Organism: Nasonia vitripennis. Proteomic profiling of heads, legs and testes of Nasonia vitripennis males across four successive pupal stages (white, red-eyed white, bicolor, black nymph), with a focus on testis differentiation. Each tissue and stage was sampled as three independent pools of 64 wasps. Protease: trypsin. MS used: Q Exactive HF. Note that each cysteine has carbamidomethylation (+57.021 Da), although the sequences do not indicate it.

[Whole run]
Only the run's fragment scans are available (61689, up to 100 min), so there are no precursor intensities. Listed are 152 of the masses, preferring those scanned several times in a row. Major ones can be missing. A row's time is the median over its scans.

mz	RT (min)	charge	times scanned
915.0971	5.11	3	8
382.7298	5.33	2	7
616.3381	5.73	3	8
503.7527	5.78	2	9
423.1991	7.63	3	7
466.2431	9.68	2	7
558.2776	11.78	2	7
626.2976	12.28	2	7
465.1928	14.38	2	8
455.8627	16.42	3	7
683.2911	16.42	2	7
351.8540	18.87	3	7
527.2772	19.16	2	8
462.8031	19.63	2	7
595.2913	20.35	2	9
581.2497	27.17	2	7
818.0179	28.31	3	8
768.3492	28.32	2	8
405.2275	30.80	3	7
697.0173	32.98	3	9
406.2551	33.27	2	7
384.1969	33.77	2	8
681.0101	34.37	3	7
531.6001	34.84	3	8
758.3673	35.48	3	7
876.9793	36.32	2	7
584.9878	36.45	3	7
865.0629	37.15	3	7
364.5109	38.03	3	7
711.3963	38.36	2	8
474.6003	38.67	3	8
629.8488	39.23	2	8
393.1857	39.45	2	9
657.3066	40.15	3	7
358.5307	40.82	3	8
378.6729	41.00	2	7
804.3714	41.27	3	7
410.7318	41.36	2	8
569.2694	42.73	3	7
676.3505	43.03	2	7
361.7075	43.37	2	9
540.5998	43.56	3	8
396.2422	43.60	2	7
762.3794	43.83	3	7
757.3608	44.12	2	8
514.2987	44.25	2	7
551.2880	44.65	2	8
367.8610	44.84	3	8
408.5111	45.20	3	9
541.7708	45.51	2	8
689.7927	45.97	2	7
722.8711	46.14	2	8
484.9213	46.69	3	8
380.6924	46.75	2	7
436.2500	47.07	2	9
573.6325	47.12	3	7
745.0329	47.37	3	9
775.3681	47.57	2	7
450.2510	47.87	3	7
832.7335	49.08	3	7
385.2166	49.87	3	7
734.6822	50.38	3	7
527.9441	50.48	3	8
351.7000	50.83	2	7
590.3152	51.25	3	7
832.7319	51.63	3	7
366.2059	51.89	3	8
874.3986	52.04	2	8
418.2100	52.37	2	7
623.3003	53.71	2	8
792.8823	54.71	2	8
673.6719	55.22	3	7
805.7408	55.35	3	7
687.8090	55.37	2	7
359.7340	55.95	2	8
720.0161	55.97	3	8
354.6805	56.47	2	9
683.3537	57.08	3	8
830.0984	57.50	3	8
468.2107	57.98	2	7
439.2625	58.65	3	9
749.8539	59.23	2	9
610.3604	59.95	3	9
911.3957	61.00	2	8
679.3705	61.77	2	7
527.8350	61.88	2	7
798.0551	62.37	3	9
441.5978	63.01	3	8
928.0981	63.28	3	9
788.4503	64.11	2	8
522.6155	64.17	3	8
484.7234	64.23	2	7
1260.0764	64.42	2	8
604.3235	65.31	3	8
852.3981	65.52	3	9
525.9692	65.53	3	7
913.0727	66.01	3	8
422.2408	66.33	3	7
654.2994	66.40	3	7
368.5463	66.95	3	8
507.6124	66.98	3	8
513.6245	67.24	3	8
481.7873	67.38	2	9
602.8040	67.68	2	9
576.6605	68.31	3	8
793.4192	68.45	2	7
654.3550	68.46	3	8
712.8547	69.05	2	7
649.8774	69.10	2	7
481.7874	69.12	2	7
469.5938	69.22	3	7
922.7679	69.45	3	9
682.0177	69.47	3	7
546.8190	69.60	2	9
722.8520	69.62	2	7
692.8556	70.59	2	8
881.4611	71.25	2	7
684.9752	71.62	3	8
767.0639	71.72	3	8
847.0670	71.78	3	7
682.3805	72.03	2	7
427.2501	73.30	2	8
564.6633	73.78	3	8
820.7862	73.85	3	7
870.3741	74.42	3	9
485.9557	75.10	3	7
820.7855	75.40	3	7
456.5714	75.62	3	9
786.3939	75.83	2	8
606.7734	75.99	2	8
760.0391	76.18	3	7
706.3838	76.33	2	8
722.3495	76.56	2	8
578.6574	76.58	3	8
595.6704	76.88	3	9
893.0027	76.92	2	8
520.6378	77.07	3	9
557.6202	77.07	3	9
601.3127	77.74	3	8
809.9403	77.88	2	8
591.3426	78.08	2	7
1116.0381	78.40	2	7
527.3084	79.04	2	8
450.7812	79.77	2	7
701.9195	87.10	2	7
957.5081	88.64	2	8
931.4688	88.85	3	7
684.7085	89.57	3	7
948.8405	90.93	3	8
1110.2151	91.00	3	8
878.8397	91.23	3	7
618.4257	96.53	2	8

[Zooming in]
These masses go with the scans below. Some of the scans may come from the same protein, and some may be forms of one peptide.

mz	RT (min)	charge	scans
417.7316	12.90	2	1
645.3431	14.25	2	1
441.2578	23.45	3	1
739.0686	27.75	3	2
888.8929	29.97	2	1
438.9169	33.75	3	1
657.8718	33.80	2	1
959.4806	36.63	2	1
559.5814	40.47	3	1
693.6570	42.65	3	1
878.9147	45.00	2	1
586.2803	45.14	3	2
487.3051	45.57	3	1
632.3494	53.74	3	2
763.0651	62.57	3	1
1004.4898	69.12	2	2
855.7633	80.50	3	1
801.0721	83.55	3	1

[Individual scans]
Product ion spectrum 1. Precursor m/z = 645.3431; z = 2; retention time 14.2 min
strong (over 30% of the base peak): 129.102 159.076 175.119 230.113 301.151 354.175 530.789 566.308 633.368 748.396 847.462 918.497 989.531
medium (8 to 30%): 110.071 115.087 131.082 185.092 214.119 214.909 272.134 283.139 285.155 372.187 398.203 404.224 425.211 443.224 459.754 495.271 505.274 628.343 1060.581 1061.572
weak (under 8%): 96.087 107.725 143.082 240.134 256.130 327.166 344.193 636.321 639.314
Rank 1: SAAAAAVDKTGATR 99%
Protein: Septin-type G domain-containing protein (A0A7M7QG92)
Interpreted peaks: {"115.087": "int. AA-CO", "131.082": "a2", "143.082": "int. AA", "159.076": "b2", "175.119": "y1", "214.119": "int. AAA", "230.113": "b3", "283.139": "b4-H2O", "285.155": "int. AAAA", "301.151": "b4", "344.193": "a5", "354.175": "b5-H2O", "372.187": "b5", "404.224": "y4", "425.211": "b6-H2O", "443.224": "b6", "459.754": "y9 2+", "495.271": "y10 2+", "505.274": "y5", "530.789": "y11 2+", "566.308": "y12 2+", "633.368": "y6", "639.314": "b8-H2O", "748.396": "y7", "847.462": "y8", "918.497": "y9", "989.531": "y10", "1060.581": "y11"}

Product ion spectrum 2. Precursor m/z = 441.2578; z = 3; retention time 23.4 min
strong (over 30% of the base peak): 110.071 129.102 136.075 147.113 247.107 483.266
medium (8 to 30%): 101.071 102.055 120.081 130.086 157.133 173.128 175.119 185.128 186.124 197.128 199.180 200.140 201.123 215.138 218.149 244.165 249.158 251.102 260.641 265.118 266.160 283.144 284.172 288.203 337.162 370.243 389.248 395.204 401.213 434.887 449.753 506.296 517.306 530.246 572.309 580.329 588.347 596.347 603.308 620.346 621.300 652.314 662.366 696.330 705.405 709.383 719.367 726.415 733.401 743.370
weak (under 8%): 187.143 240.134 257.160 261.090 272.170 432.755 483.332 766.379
Rank 1: KQILNEIAQHK 99%
Protein: Septin-type G domain-containing protein (A0A7M7QG92)
Interpreted peaks: {"101.071": "imm. Q", "102.055": "imm. E", "110.071": "imm. H", "120.081": "b2-H2O 2+", "129.102": "y1-H2O", "130.086": "y1-NH3", "147.113": "y1", "240.134": "b2-NH3", "257.160": "b2", "266.160": "y2-H2O", "284.172": "y2", "337.162": "int. AQH", "370.243": "b3", "395.204": "y3-NH3", "483.266": "y4", "483.332": "b4", "596.347": "y5", "709.383": "b6-NH3", "726.415": "b6"}

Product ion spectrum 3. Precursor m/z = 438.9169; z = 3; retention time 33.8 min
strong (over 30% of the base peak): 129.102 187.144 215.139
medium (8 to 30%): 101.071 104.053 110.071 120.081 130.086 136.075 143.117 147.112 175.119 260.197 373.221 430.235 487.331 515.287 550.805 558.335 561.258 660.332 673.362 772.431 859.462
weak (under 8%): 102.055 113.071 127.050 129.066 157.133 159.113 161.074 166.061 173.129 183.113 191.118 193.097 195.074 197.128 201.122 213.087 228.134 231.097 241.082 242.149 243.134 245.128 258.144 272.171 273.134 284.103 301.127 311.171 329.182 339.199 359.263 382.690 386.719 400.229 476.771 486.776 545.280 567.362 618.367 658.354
Rank 1: TLAGLSVDGKPTR 99%
Protein: Septin-type G domain-containing protein (A0A7M7QG92)
Interpreted peaks: {"101.071": "int. AG-CO", "129.066": "int. AG", "173.129": "int. LS-CO", "175.119": "y1", "183.113": "int. LS-H2O", "187.144": "a2", "197.128": "b2-H2O", "201.122": "int. LS", "215.139": "b2", "242.149": "int. LAG", "258.144": "int. GLS", "329.182": "int. AGLS", "373.221": "y3", "386.719": "y7 2+", "430.235": "y8 2+", "486.776": "y9 2+", "515.287": "y10 2+", "550.805": "y11 2+", "558.335": "y5", "673.362": "y6", "772.431": "y7", "859.462": "y8"}

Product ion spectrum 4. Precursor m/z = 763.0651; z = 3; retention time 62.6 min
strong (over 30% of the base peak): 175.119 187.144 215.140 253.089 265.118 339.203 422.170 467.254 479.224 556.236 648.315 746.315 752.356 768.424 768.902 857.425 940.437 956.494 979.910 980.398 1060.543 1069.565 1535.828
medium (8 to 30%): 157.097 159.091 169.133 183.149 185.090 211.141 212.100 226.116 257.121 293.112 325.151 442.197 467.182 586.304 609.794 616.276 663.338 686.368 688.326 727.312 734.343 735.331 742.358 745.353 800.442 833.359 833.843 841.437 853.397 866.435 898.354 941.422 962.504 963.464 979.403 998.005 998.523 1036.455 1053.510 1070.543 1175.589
Rank 1: SPQENPVPIQQLVIQHPEHP 99%
Protein: Septin-type G domain-containing protein (A0A7M7QG92)
Interpreted peaks: {"157.097": "a2", "185.090": "b2", "339.203": "int. PIQ", "442.197": "b4", "479.224": "y4", "556.236": "b5", "616.276": "y5", "727.312": "y6-NH3", "734.343": "b7-H2O", "735.331": "b7-NH3", "752.356": "b7", "768.424": "y13 2+", "857.425": "y7", "956.494": "y8", "962.504": "b9", "1069.565": "y9", "1535.828": "y13"}

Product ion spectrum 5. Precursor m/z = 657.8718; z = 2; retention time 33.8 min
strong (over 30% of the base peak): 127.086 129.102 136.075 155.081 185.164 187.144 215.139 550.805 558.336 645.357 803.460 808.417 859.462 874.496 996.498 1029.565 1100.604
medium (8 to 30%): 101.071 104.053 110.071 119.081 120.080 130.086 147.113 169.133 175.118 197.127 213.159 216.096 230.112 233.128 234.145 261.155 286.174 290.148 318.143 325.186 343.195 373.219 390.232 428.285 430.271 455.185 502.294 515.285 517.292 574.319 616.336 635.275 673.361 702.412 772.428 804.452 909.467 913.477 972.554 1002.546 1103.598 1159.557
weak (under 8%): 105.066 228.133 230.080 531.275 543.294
Same neutral mass as scan 3, in a different charge state and at about the same time. Shared peaks include that scan's y1, y3, y5, y6, y7, y8, y10 2+ and y11 2+.
Rank 1: TLAGLSVDGKPTR 99%
Protein: Septin-type G domain-containing protein (A0A7M7QG92)
Interpreted peaks: {"175.118": "y1", "187.144": "a2", "197.127": "b2-H2O", "215.139": "b2", "286.174": "b3", "325.186": "b4-H2O", "343.195": "b4", "373.219": "y3", "515.285": "y10 2+", "550.805": "y11 2+", "558.336": "y5", "673.361": "y6", "772.428": "y7", "859.462": "y8", "1029.565": "y10", "1100.604": "y11"}
Probably mixed in: GPYSTYAGSPVSK (2+), giving y1 147.113, b2 155.081, y2 234.145, b3 318.143, y6 574.319, y7 645.357, y8 808.417, y9 909.467, y10 996.498, y11 1159.557

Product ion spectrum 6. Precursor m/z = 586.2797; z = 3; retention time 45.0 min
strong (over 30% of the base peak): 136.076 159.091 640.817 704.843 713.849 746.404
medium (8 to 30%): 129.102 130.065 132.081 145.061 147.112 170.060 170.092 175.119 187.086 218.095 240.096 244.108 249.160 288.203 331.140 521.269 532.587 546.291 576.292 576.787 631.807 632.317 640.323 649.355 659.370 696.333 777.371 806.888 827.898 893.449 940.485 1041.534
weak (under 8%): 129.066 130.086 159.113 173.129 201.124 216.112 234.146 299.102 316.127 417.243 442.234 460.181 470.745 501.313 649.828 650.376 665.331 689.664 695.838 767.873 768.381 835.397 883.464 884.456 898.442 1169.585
Rank 1: SGWEQQTGHSIEELR 99%
Protein: Septin-type G domain-containing protein (A0A7M7QG92)
Interpreted peaks: {"145.061": "b2", "159.091": "imm. W", "173.129": "int. SI-CO", "175.119": "y1", "201.124": "int. SI", "216.112": "int. GW-CO", "244.108": "int. GW", "288.203": "y2", "316.127": "int. WE", "331.140": "b3", "417.243": "y3", "442.234": "y7 2+", "460.181": "b4", "470.745": "y8 2+", "521.269": "y9 2+", "546.291": "y4", "576.292": "y10-H2O 2+", "576.787": "y10-NH3 2+", "640.323": "y11-H2O 2+", "640.817": "y11-NH3 2+", "659.370": "y5", "704.843": "y12-H2O 2+", "713.849": "y12 2+", "746.404": "y6", "806.888": "y13 2+", "835.397": "y14 2+", "883.464": "y7", "940.485": "y8", "1041.534": "y9", "1169.585": "y10"}

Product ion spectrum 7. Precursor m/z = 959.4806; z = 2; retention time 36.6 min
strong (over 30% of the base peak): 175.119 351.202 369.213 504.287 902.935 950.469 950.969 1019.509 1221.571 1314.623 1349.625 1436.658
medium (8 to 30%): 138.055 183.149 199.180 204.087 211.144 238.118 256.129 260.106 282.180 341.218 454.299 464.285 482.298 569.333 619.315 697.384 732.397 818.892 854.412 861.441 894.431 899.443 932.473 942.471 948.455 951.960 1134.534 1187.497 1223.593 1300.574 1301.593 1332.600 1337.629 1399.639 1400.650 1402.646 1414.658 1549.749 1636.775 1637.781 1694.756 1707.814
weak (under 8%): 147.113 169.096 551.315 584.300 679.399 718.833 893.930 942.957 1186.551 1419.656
Rank 1: LPASLSQSDSAELDSNKR 99%
Protein: Septin-type G domain-containing protein (A0A7M7QG92)
Interpreted peaks: {"169.096": "int. PA", "175.119": "y1", "183.149": "a2", "211.144": "b2", "238.118": "int. PAS-H2O", "256.129": "int. PAS", "282.180": "b3", "341.218": "a4", "351.202": "b4-H2O", "369.213": "b4", "454.299": "a5", "464.285": "b5-H2O", "482.298": "b5", "504.287": "y4", "551.315": "b6-H2O", "569.333": "b6", "584.300": "int. PASLSQ", "619.315": "y5", "697.384": "b7", "718.833": "y13 2+", "732.397": "y6", "818.892": "y15 2+", "854.412": "y16 2+", "861.441": "y7", "893.930": "y17-H2O 2+", "894.431": "y17-NH3 2+", "899.443": "b9", "902.935": "y17 2+", "932.473": "y8", "950.469": "p-H2O 2+", "950.969": "p-NH3 2+", "1019.509": "y9", "1134.534": "y10", "1186.551": "b12", "1221.571": "y11", "1332.600": "y12-NH3", "1349.625": "y12", "1414.658": "b14", "1436.658": "y13", "1549.749": "y14", "1636.775": "y15", "1637.781": "y15 isotope", "1707.814": "y16"}

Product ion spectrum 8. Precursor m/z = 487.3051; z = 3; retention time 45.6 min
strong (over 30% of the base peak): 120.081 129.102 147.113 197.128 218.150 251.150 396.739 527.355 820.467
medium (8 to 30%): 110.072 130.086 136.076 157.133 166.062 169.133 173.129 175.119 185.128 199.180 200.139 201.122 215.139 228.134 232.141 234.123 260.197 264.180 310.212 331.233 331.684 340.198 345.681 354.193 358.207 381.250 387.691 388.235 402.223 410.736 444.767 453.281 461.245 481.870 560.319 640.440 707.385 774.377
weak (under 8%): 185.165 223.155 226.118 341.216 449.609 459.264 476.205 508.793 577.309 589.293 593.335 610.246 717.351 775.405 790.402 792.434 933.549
Rank 1: LHDKVNIIPVIAK 99%
Protein: Septin-type G domain-containing protein (A0A7M7QG92)
Interpreted peaks: {"110.072": "imm. H", "129.102": "y1-H2O", "130.086": "y1-NH3", "147.113": "y1", "200.139": "y2-H2O", "201.122": "y2-NH3", "218.150": "y2", "223.155": "a2", "251.150": "b2", "264.180": "y5 2+", "310.212": "int. IPV", "331.233": "y3", "341.216": "int. NII", "345.681": "b6-NH3 2+", "354.193": "b6 2+", "381.250": "int. PVIA", "402.223": "b7-NH3 2+", "410.736": "b7 2+", "449.609": "y12 3+", "527.355": "y5", "593.335": "b5", "640.440": "y6", "707.385": "b6", "820.467": "b7", "933.549": "b8"}

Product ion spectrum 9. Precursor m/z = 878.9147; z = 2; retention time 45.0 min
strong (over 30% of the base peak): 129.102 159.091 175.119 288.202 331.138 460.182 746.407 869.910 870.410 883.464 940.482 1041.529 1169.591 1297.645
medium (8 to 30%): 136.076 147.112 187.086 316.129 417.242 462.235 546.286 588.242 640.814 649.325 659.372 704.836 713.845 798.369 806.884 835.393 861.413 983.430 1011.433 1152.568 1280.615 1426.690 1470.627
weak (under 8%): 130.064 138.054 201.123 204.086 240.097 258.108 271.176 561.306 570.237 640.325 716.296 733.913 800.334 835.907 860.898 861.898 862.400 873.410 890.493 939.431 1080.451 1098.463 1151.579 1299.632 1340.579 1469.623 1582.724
The same neutral mass as scan 6, at another charge and at about the same time. Shared peaks include scan 6's y6, y7, y8, y9, y10, y12 2+, y13 2+ and y14 2+.
Rank 1: SGWEQQTGHSIEELR 99%
Protein: Septin-type G domain-containing protein (A0A7M7QG92)
Interpreted peaks: {"159.091": "imm. W", "175.119": "y1", "201.123": "int. SI", "240.097": "int. EQ-H2O", "258.108": "int. EQ", "271.176": "y2-NH3", "288.202": "y2", "316.129": "int. WE", "331.138": "b3", "417.242": "y3", "460.182": "b4", "462.235": "y8-NH3 2+", "546.286": "y4", "570.237": "b5-H2O", "588.242": "b5", "640.325": "y11-H2O 2+", "640.814": "y11-NH3 2+", "649.325": "y11 2+", "659.372": "y5", "704.836": "y12-H2O 2+", "713.845": "y12 2+", "716.296": "b6", "746.407": "y6", "798.369": "y13-NH3 2+", "800.334": "b7-NH3", "806.884": "y13 2+", "835.393": "y14 2+", "869.910": "p-H2O 2+", "870.410": "p-NH3 2+", "883.464": "y7", "940.482": "y8", "983.430": "a9", "1011.433": "b9", "1041.529": "y9", "1080.451": "b10-H2O", "1098.463": "b10", "1151.579": "y10-H2O", "1152.568": "y10-NH3", "1169.591": "y10", "1280.615": "y11-NH3", "1297.645": "y11", "1340.579": "b12", "1426.690": "y12", "1469.623": "b13", "1582.724": "b14"}

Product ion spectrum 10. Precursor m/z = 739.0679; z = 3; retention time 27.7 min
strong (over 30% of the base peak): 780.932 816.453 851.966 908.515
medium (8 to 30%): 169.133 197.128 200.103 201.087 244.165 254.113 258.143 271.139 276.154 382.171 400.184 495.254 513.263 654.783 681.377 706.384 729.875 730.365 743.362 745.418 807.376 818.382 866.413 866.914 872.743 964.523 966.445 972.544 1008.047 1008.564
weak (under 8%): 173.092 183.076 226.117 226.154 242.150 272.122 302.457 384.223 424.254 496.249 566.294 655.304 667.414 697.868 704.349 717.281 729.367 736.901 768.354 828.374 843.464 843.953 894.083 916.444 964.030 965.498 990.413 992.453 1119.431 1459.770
Rank 1: EAAQLAAAQAANNRPAPPTKPK 90%
Protein: Septin-type G domain-containing protein (A0A7M7QG92)
Interpreted peaks: {"173.092": "a2", "183.076": "b2-H2O", "200.103": "int. AQ", "201.087": "b2", "226.154": "y2-H2O", "242.150": "int. QL", "244.165": "y2", "254.113": "b3-H2O", "271.139": "int. AAQ", "272.122": "b3", "382.171": "b4-H2O", "384.223": "int. AAQL", "400.184": "b4", "424.254": "int. PPTK", "495.254": "b5-H2O", "496.249": "b5-NH3", "513.263": "b5", "566.294": "b6-H2O", "667.414": "y6", "681.377": "y13 2+", "730.365": "b15-H2O 2+", "736.901": "y14-NH3 2+", "745.418": "y14 2+", "780.932": "y15 2+", "816.453": "y16 2+", "843.464": "y17-NH3 2+", "851.966": "y17 2+", "908.515": "y18 2+", "964.030": "y19-NH3 2+", "964.523": "y19-NH3 2+ isotope", "972.544": "y19 2+", "1008.047": "y20 2+"}

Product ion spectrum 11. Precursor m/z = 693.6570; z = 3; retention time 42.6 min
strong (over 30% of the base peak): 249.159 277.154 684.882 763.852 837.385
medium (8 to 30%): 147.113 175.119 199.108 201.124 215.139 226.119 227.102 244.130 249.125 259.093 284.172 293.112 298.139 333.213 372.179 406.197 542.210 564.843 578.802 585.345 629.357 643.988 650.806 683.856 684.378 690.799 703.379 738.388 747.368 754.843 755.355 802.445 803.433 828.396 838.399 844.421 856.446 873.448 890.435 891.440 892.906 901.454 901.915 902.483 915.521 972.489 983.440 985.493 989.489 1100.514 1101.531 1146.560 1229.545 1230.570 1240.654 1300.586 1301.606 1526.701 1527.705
Rank 1: IYEFPEAEDEEDSKLHK 99%
Protein: Septin-type G domain-containing protein (A0A7M7QG92)
Interpreted peaks: {"147.113": "y1", "199.108": "int. PE-CO", "227.102": "int. PE", "249.159": "a2", "259.093": "int. EE", "277.154": "b2", "284.172": "y2", "293.112": "int. YE", "298.139": "int. PEA", "406.197": "b3", "542.210": "int. PEAED", "650.806": "y11 2+", "754.843": "y13-H2O 2+", "763.852": "y13 2+", "828.396": "y14-H2O 2+", "837.385": "y14 2+", "856.446": "y7", "892.906": "y15-H2O 2+", "901.915": "y15 2+", "983.440": "y16 2+", "985.493": "y8", "1100.514": "y9", "1229.545": "y10", "1300.586": "y11", "1526.701": "y13", "1527.705": "y13 isotope"}

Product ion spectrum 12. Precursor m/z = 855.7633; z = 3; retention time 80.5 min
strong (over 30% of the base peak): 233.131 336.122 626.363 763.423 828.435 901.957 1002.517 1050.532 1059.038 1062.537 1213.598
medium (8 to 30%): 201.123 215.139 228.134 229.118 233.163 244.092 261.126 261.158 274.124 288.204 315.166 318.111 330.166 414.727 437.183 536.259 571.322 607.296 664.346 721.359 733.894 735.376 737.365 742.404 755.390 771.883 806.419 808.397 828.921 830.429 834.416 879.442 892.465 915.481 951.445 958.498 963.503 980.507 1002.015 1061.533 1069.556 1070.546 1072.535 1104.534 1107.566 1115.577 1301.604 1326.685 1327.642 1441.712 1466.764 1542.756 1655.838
Rank 1: STM[Oxidation]INSLFLTDIYSAEHPGPSLR 99%
Protein: Septin-type G domain-containing protein (A0A7M7QG92)
Interpreted peaks: {"201.123": "int. SL", "215.139": "int. LT", "228.134": "y4-NH3 2+", "229.118": "int. DI", "233.131": "int. M[Oxidation]I-CO", "233.163": "int. LF-CO", "261.126": "int. M[Oxidation]I", "261.158": "int. LF", "288.204": "y2", "315.166": "int. INS", "318.111": "b3-H2O", "330.166": "int. LTD", "336.122": "b3", "607.296": "y11 2+", "626.363": "y6", "721.359": "y13 2+", "763.423": "y7", "771.883": "y14 2+", "828.435": "y15 2+", "892.465": "y8", "901.957": "y16 2+", "958.498": "y17 2+", "963.503": "y9", "1002.015": "y18 2+", "1002.517": "y18 2+ isotope", "1050.532": "y10", "1059.038": "y19 2+", "1115.577": "y20 2+", "1213.598": "y11", "1326.685": "y12", "1441.712": "y13", "1542.756": "y14", "1655.838": "y15"}

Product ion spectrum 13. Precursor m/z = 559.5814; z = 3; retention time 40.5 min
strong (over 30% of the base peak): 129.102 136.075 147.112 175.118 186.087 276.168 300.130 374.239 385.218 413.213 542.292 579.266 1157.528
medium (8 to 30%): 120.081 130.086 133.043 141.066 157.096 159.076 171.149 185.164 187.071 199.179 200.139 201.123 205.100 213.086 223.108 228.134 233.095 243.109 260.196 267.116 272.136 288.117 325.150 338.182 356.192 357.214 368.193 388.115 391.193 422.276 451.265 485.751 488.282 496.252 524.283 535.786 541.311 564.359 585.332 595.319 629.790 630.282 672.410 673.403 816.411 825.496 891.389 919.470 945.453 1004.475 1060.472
Rank 1: ADTMTPDECAYFKK 99%
Protein: Septin-type G domain-containing protein (A0A7M7QG92)
Interpreted peaks: {"120.081": "imm. F", "129.102": "y1-H2O", "130.086": "y1-NH3", "133.043": "imm. C(cam)", "136.075": "imm. Y", "147.112": "y1", "159.076": "a2", "187.071": "b2", "288.117": "b3", "422.276": "y3", "579.266": "y9 2+", "585.332": "y4", "629.790": "y10 2+", "816.411": "y6", "945.453": "y7", "1060.472": "y8", "1157.528": "y9"}

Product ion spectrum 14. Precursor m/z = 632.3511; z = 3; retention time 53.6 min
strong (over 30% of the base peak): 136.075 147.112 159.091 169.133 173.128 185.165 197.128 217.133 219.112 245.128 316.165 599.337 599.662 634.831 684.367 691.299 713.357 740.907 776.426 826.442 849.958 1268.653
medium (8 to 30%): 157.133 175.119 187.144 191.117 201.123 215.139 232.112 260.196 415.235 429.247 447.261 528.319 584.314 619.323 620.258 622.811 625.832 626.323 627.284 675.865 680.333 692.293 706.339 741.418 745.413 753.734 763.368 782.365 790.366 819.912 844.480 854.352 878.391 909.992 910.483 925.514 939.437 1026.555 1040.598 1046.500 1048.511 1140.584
Rank 1: VPFAIVGANTVIEHDGKK 99%
Protein: Septin-type G domain-containing protein (A0A7M7QG92)
Interpreted peaks: {"147.112": "y1", "169.133": "a2", "173.128": "int. TV-CO", "191.117": "int. FA-CO", "197.128": "b2", "201.123": "int. TV", "217.133": "int. PF-CO", "219.112": "int. FA", "245.128": "int. PF", "316.165": "int. PFA", "415.235": "b4", "429.247": "y4-H2O", "528.319": "b5", "584.314": "y5", "625.832": "y12-H2O 2+", "626.323": "y12-NH3 2+", "634.831": "y12 2+", "684.367": "y13 2+", "713.357": "y6", "740.907": "y14 2+", "776.426": "y15 2+", "826.442": "y7", "849.958": "y16 2+", "925.514": "y8", "1026.555": "y9", "1268.653": "y12"}

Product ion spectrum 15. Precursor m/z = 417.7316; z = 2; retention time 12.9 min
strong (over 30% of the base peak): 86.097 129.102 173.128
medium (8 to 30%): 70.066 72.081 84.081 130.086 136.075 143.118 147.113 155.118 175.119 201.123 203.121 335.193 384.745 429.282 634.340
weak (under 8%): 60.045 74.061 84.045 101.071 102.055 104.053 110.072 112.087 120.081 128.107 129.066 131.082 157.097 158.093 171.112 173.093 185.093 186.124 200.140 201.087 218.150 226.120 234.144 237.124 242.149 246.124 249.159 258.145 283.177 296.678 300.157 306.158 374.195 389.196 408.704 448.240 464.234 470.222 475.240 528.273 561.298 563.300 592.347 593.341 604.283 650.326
Rank 1: TVAVETSK 99%
Protein: Septin-type G domain-containing protein (A0A7M7QG92)
Interpreted peaks: {"60.045": "imm. S", "72.081": "imm. V", "74.061": "a1", "84.045": "imm. E-H2O", "84.081": "imm. K-NH3", "102.055": "imm. E", "129.102": "y1-H2O", "130.086": "y1-NH3", "147.113": "y1", "173.128": "a2", "201.123": "b2", "234.144": "y2", "300.157": "int. AVE", "335.193": "y3", "464.234": "y4", "563.300": "y5", "634.340": "y6"}

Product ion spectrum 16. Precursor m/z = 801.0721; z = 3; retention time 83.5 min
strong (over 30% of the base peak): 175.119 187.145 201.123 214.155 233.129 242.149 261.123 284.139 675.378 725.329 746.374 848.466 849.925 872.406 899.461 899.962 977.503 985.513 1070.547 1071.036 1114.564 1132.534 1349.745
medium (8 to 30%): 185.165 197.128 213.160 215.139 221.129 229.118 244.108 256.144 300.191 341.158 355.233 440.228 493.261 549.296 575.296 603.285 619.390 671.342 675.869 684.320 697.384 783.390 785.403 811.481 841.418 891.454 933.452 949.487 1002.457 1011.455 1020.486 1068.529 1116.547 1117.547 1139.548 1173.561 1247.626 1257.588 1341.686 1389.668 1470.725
Rank 1: YPWGVVEVENLEHNDFIALR as its M+1 isotope 99%
Protein: Septin-type G domain-containing protein (A0A7M7QG92)
Interpreted peaks: {"175.119": "y1", "233.129": "a2", "261.123": "b2", "341.158": "int. PWG", "440.228": "int. PWGV", "493.261": "y8 2+", "575.296": "a5", "603.285": "b5", "619.390": "y5", "671.342": "y11 2+", "785.403": "y13 2+", "841.418": "y14-NH3 2+", "848.466": "y7", "849.925": "y14 2+", "899.461": "y15 2+", "899.962": "y15 2+ isotope", "977.503": "y17 2+", "985.513": "y8", "1070.547": "y18 2+", "1114.564": "y9", "1173.561": "b10", "1341.686": "y11", "1470.725": "y12"}

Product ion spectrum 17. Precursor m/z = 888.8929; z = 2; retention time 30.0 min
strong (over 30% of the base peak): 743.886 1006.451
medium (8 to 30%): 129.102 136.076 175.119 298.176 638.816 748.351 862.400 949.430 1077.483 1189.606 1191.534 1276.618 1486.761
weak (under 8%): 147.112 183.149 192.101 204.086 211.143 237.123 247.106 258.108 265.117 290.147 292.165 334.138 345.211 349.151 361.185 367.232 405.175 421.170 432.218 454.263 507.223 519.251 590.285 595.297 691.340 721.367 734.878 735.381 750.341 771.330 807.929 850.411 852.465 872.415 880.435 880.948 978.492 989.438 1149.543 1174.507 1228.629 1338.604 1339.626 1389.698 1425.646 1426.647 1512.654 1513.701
Rank 1: YTSSFNAGSNGTASAADR 99%
Protein: Septin-type G domain-containing protein (A0A7M7QG92)
Interpreted peaks: {"136.076": "imm. Y", "175.119": "y1", "237.123": "a2", "247.106": "b2-H2O", "258.108": "int. AAD", "265.117": "b2", "290.147": "y2", "334.138": "b3-H2O", "349.151": "int. SFN", "361.185": "y3", "421.170": "b4-H2O", "432.218": "y4", "519.251": "y5", "590.285": "y6", "691.340": "y7", "748.351": "y8", "771.330": "b7", "862.400": "y9", "949.430": "y10", "989.438": "y11-NH3", "1006.451": "y11", "1077.483": "y12", "1174.507": "y13-NH3", "1191.534": "y13", "1338.604": "y14", "1425.646": "y15", "1426.647": "y15 isotope", "1512.654": "y16"}

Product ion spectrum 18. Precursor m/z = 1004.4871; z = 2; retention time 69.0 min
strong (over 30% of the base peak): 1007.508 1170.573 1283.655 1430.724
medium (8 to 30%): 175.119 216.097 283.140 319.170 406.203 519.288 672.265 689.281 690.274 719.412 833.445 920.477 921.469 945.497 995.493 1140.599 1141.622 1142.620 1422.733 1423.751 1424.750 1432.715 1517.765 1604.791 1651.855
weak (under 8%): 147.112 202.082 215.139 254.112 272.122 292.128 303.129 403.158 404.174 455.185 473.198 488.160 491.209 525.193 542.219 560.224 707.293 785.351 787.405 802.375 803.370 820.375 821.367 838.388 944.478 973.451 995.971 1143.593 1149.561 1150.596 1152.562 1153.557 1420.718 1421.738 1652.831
Rank 1: STTNSSFLYSSNSLLSGSR 99%
Protein: Septin-type G domain-containing protein (A0A7M7QG92)
Interpreted peaks: {"175.119": "y1", "202.082": "int. NS", "216.097": "int. TN", "272.122": "b3-H2O", "303.129": "int. TNS", "319.170": "y3", "404.174": "b4", "406.203": "y4", "473.198": "b5-H2O", "491.209": "b5", "519.288": "y5", "560.224": "b6-H2O", "707.293": "b7-H2O", "820.375": "b8-H2O", "821.367": "b8-NH3", "833.445": "y8", "838.388": "b8", "920.477": "y9", "995.971": "p-NH3 2+", "1007.508": "y10", "1152.562": "y11-H2O", "1153.557": "y11-H2O isotope", "1170.573": "y11", "1283.655": "y12", "1430.724": "y13", "1517.765": "y14", "1604.791": "y15"}

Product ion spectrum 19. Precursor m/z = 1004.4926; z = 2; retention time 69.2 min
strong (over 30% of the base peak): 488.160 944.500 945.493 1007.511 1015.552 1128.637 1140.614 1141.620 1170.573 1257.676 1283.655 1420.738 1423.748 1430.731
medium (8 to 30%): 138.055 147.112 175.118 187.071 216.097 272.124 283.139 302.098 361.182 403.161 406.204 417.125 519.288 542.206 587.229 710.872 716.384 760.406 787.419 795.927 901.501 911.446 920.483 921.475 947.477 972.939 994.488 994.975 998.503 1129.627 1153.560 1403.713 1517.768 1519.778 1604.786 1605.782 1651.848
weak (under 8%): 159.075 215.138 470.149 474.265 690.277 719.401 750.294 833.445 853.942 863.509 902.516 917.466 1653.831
The same precursor as scan 18 and at about the same time. Recurring here: scan 18's y8, y9, y10, y11, y12, y13, y14 and y15.
Rank 1: STTNSSFLYSSNSLLSGSR 90%
Protein: Septin-type G domain-containing protein (A0A7M7QG92)
Interpreted peaks: {"175.118": "y1", "272.124": "b3-H2O", "406.204": "y4", "519.288": "y5", "719.401": "y7", "833.445": "y8", "920.483": "y9", "1007.511": "y10", "1170.573": "y11", "1283.655": "y12", "1430.731": "y13", "1517.768": "y14", "1604.786": "y15", "1605.782": "y15 isotope"}
Probably mixed in: DADDAVYELNGKELLGER (2+), giving b2 187.071, b3 302.098, y3 361.182, b4 417.125, y4 474.265, b5 488.160, b6 587.229, b7 750.294, y9 1015.552, y10 1128.637, y11 1257.676, y12 1420.738

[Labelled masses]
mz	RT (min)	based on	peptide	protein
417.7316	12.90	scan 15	TVAVETSK	Septin-type G domain-containing protein (A0A7M7QG92)
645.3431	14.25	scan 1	SAAAAAVDKTGATR	Septin-type G domain-containing protein (A0A7M7QG92)
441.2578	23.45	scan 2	KQILNEIAQHK	Septin-type G domain-containing protein (A0A7M7QG92)
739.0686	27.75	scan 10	EAAQLAAAQAANNRPAPPTKPK	Septin-type G domain-containing protein (A0A7M7QG92)
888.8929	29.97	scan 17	YTSSFNAGSNGTASAADR	Septin-type G domain-containing protein (A0A7M7QG92)
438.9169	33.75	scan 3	TLAGLSVDGKPTR	Septin-type G domain-containing protein (A0A7M7QG92)
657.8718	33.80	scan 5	TLAGLSVDGKPTR	Septin-type G domain-containing protein (A0A7M7QG92)
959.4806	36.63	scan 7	LPASLSQSDSAELDSNKR	Septin-type G domain-containing protein (A0A7M7QG92)
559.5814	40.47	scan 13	ADTMTPDECAYFKK	Septin-type G domain-containing protein (A0A7M7QG92)
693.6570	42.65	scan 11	IYEFPEAEDEEDSKLHK	Septin-type G domain-containing protein (A0A7M7QG92)
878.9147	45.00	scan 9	SGWEQQTGHSIEELR	Septin-type G domain-containing protein (A0A7M7QG92)
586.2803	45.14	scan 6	SGWEQQTGHSIEELR	Septin-type G domain-containing protein (A0A7M7QG92)
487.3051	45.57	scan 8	LHDKVNIIPVIAK	Septin-type G domain-containing protein (A0A7M7QG92)
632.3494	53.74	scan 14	VPFAIVGANTVIEHDGKK	Septin-type G domain-containing protein (A0A7M7QG92)
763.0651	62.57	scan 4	SPQENPVPIQQLVIQHPEHP	Septin-type G domain-containing protein (A0A7M7QG92)
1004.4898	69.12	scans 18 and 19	STTNSSFLYSSNSLLSGSR	Septin-type G domain-containing protein (A0A7M7QG92)
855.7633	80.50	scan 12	STM[Oxidation]INSLFLTDIYSAEHPGPSLR	Septin-type G domain-containing protein (A0A7M7QG92)
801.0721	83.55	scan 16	YPWGVVEVENLEHNDFIALR as its M+1 isotope	Septin-type G domain-containing protein (A0A7M7QG92)

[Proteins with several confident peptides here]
- Scans 1, 2, 3, 4, 5, 6, 7, 8, 9, 10, 11, 12, 13, 14, 15, 16, 17, 18 and 19: 16 peptides of Septin-type G domain-containing protein (A0A7M7QG92). These scans cover residues 33-65, 75-92, 206-223, 235-256, 295-317, 321-328, 414-450, 453-469, 475-492, 498-517, 544-556, 650-664 and 708-727 of its 727 residues.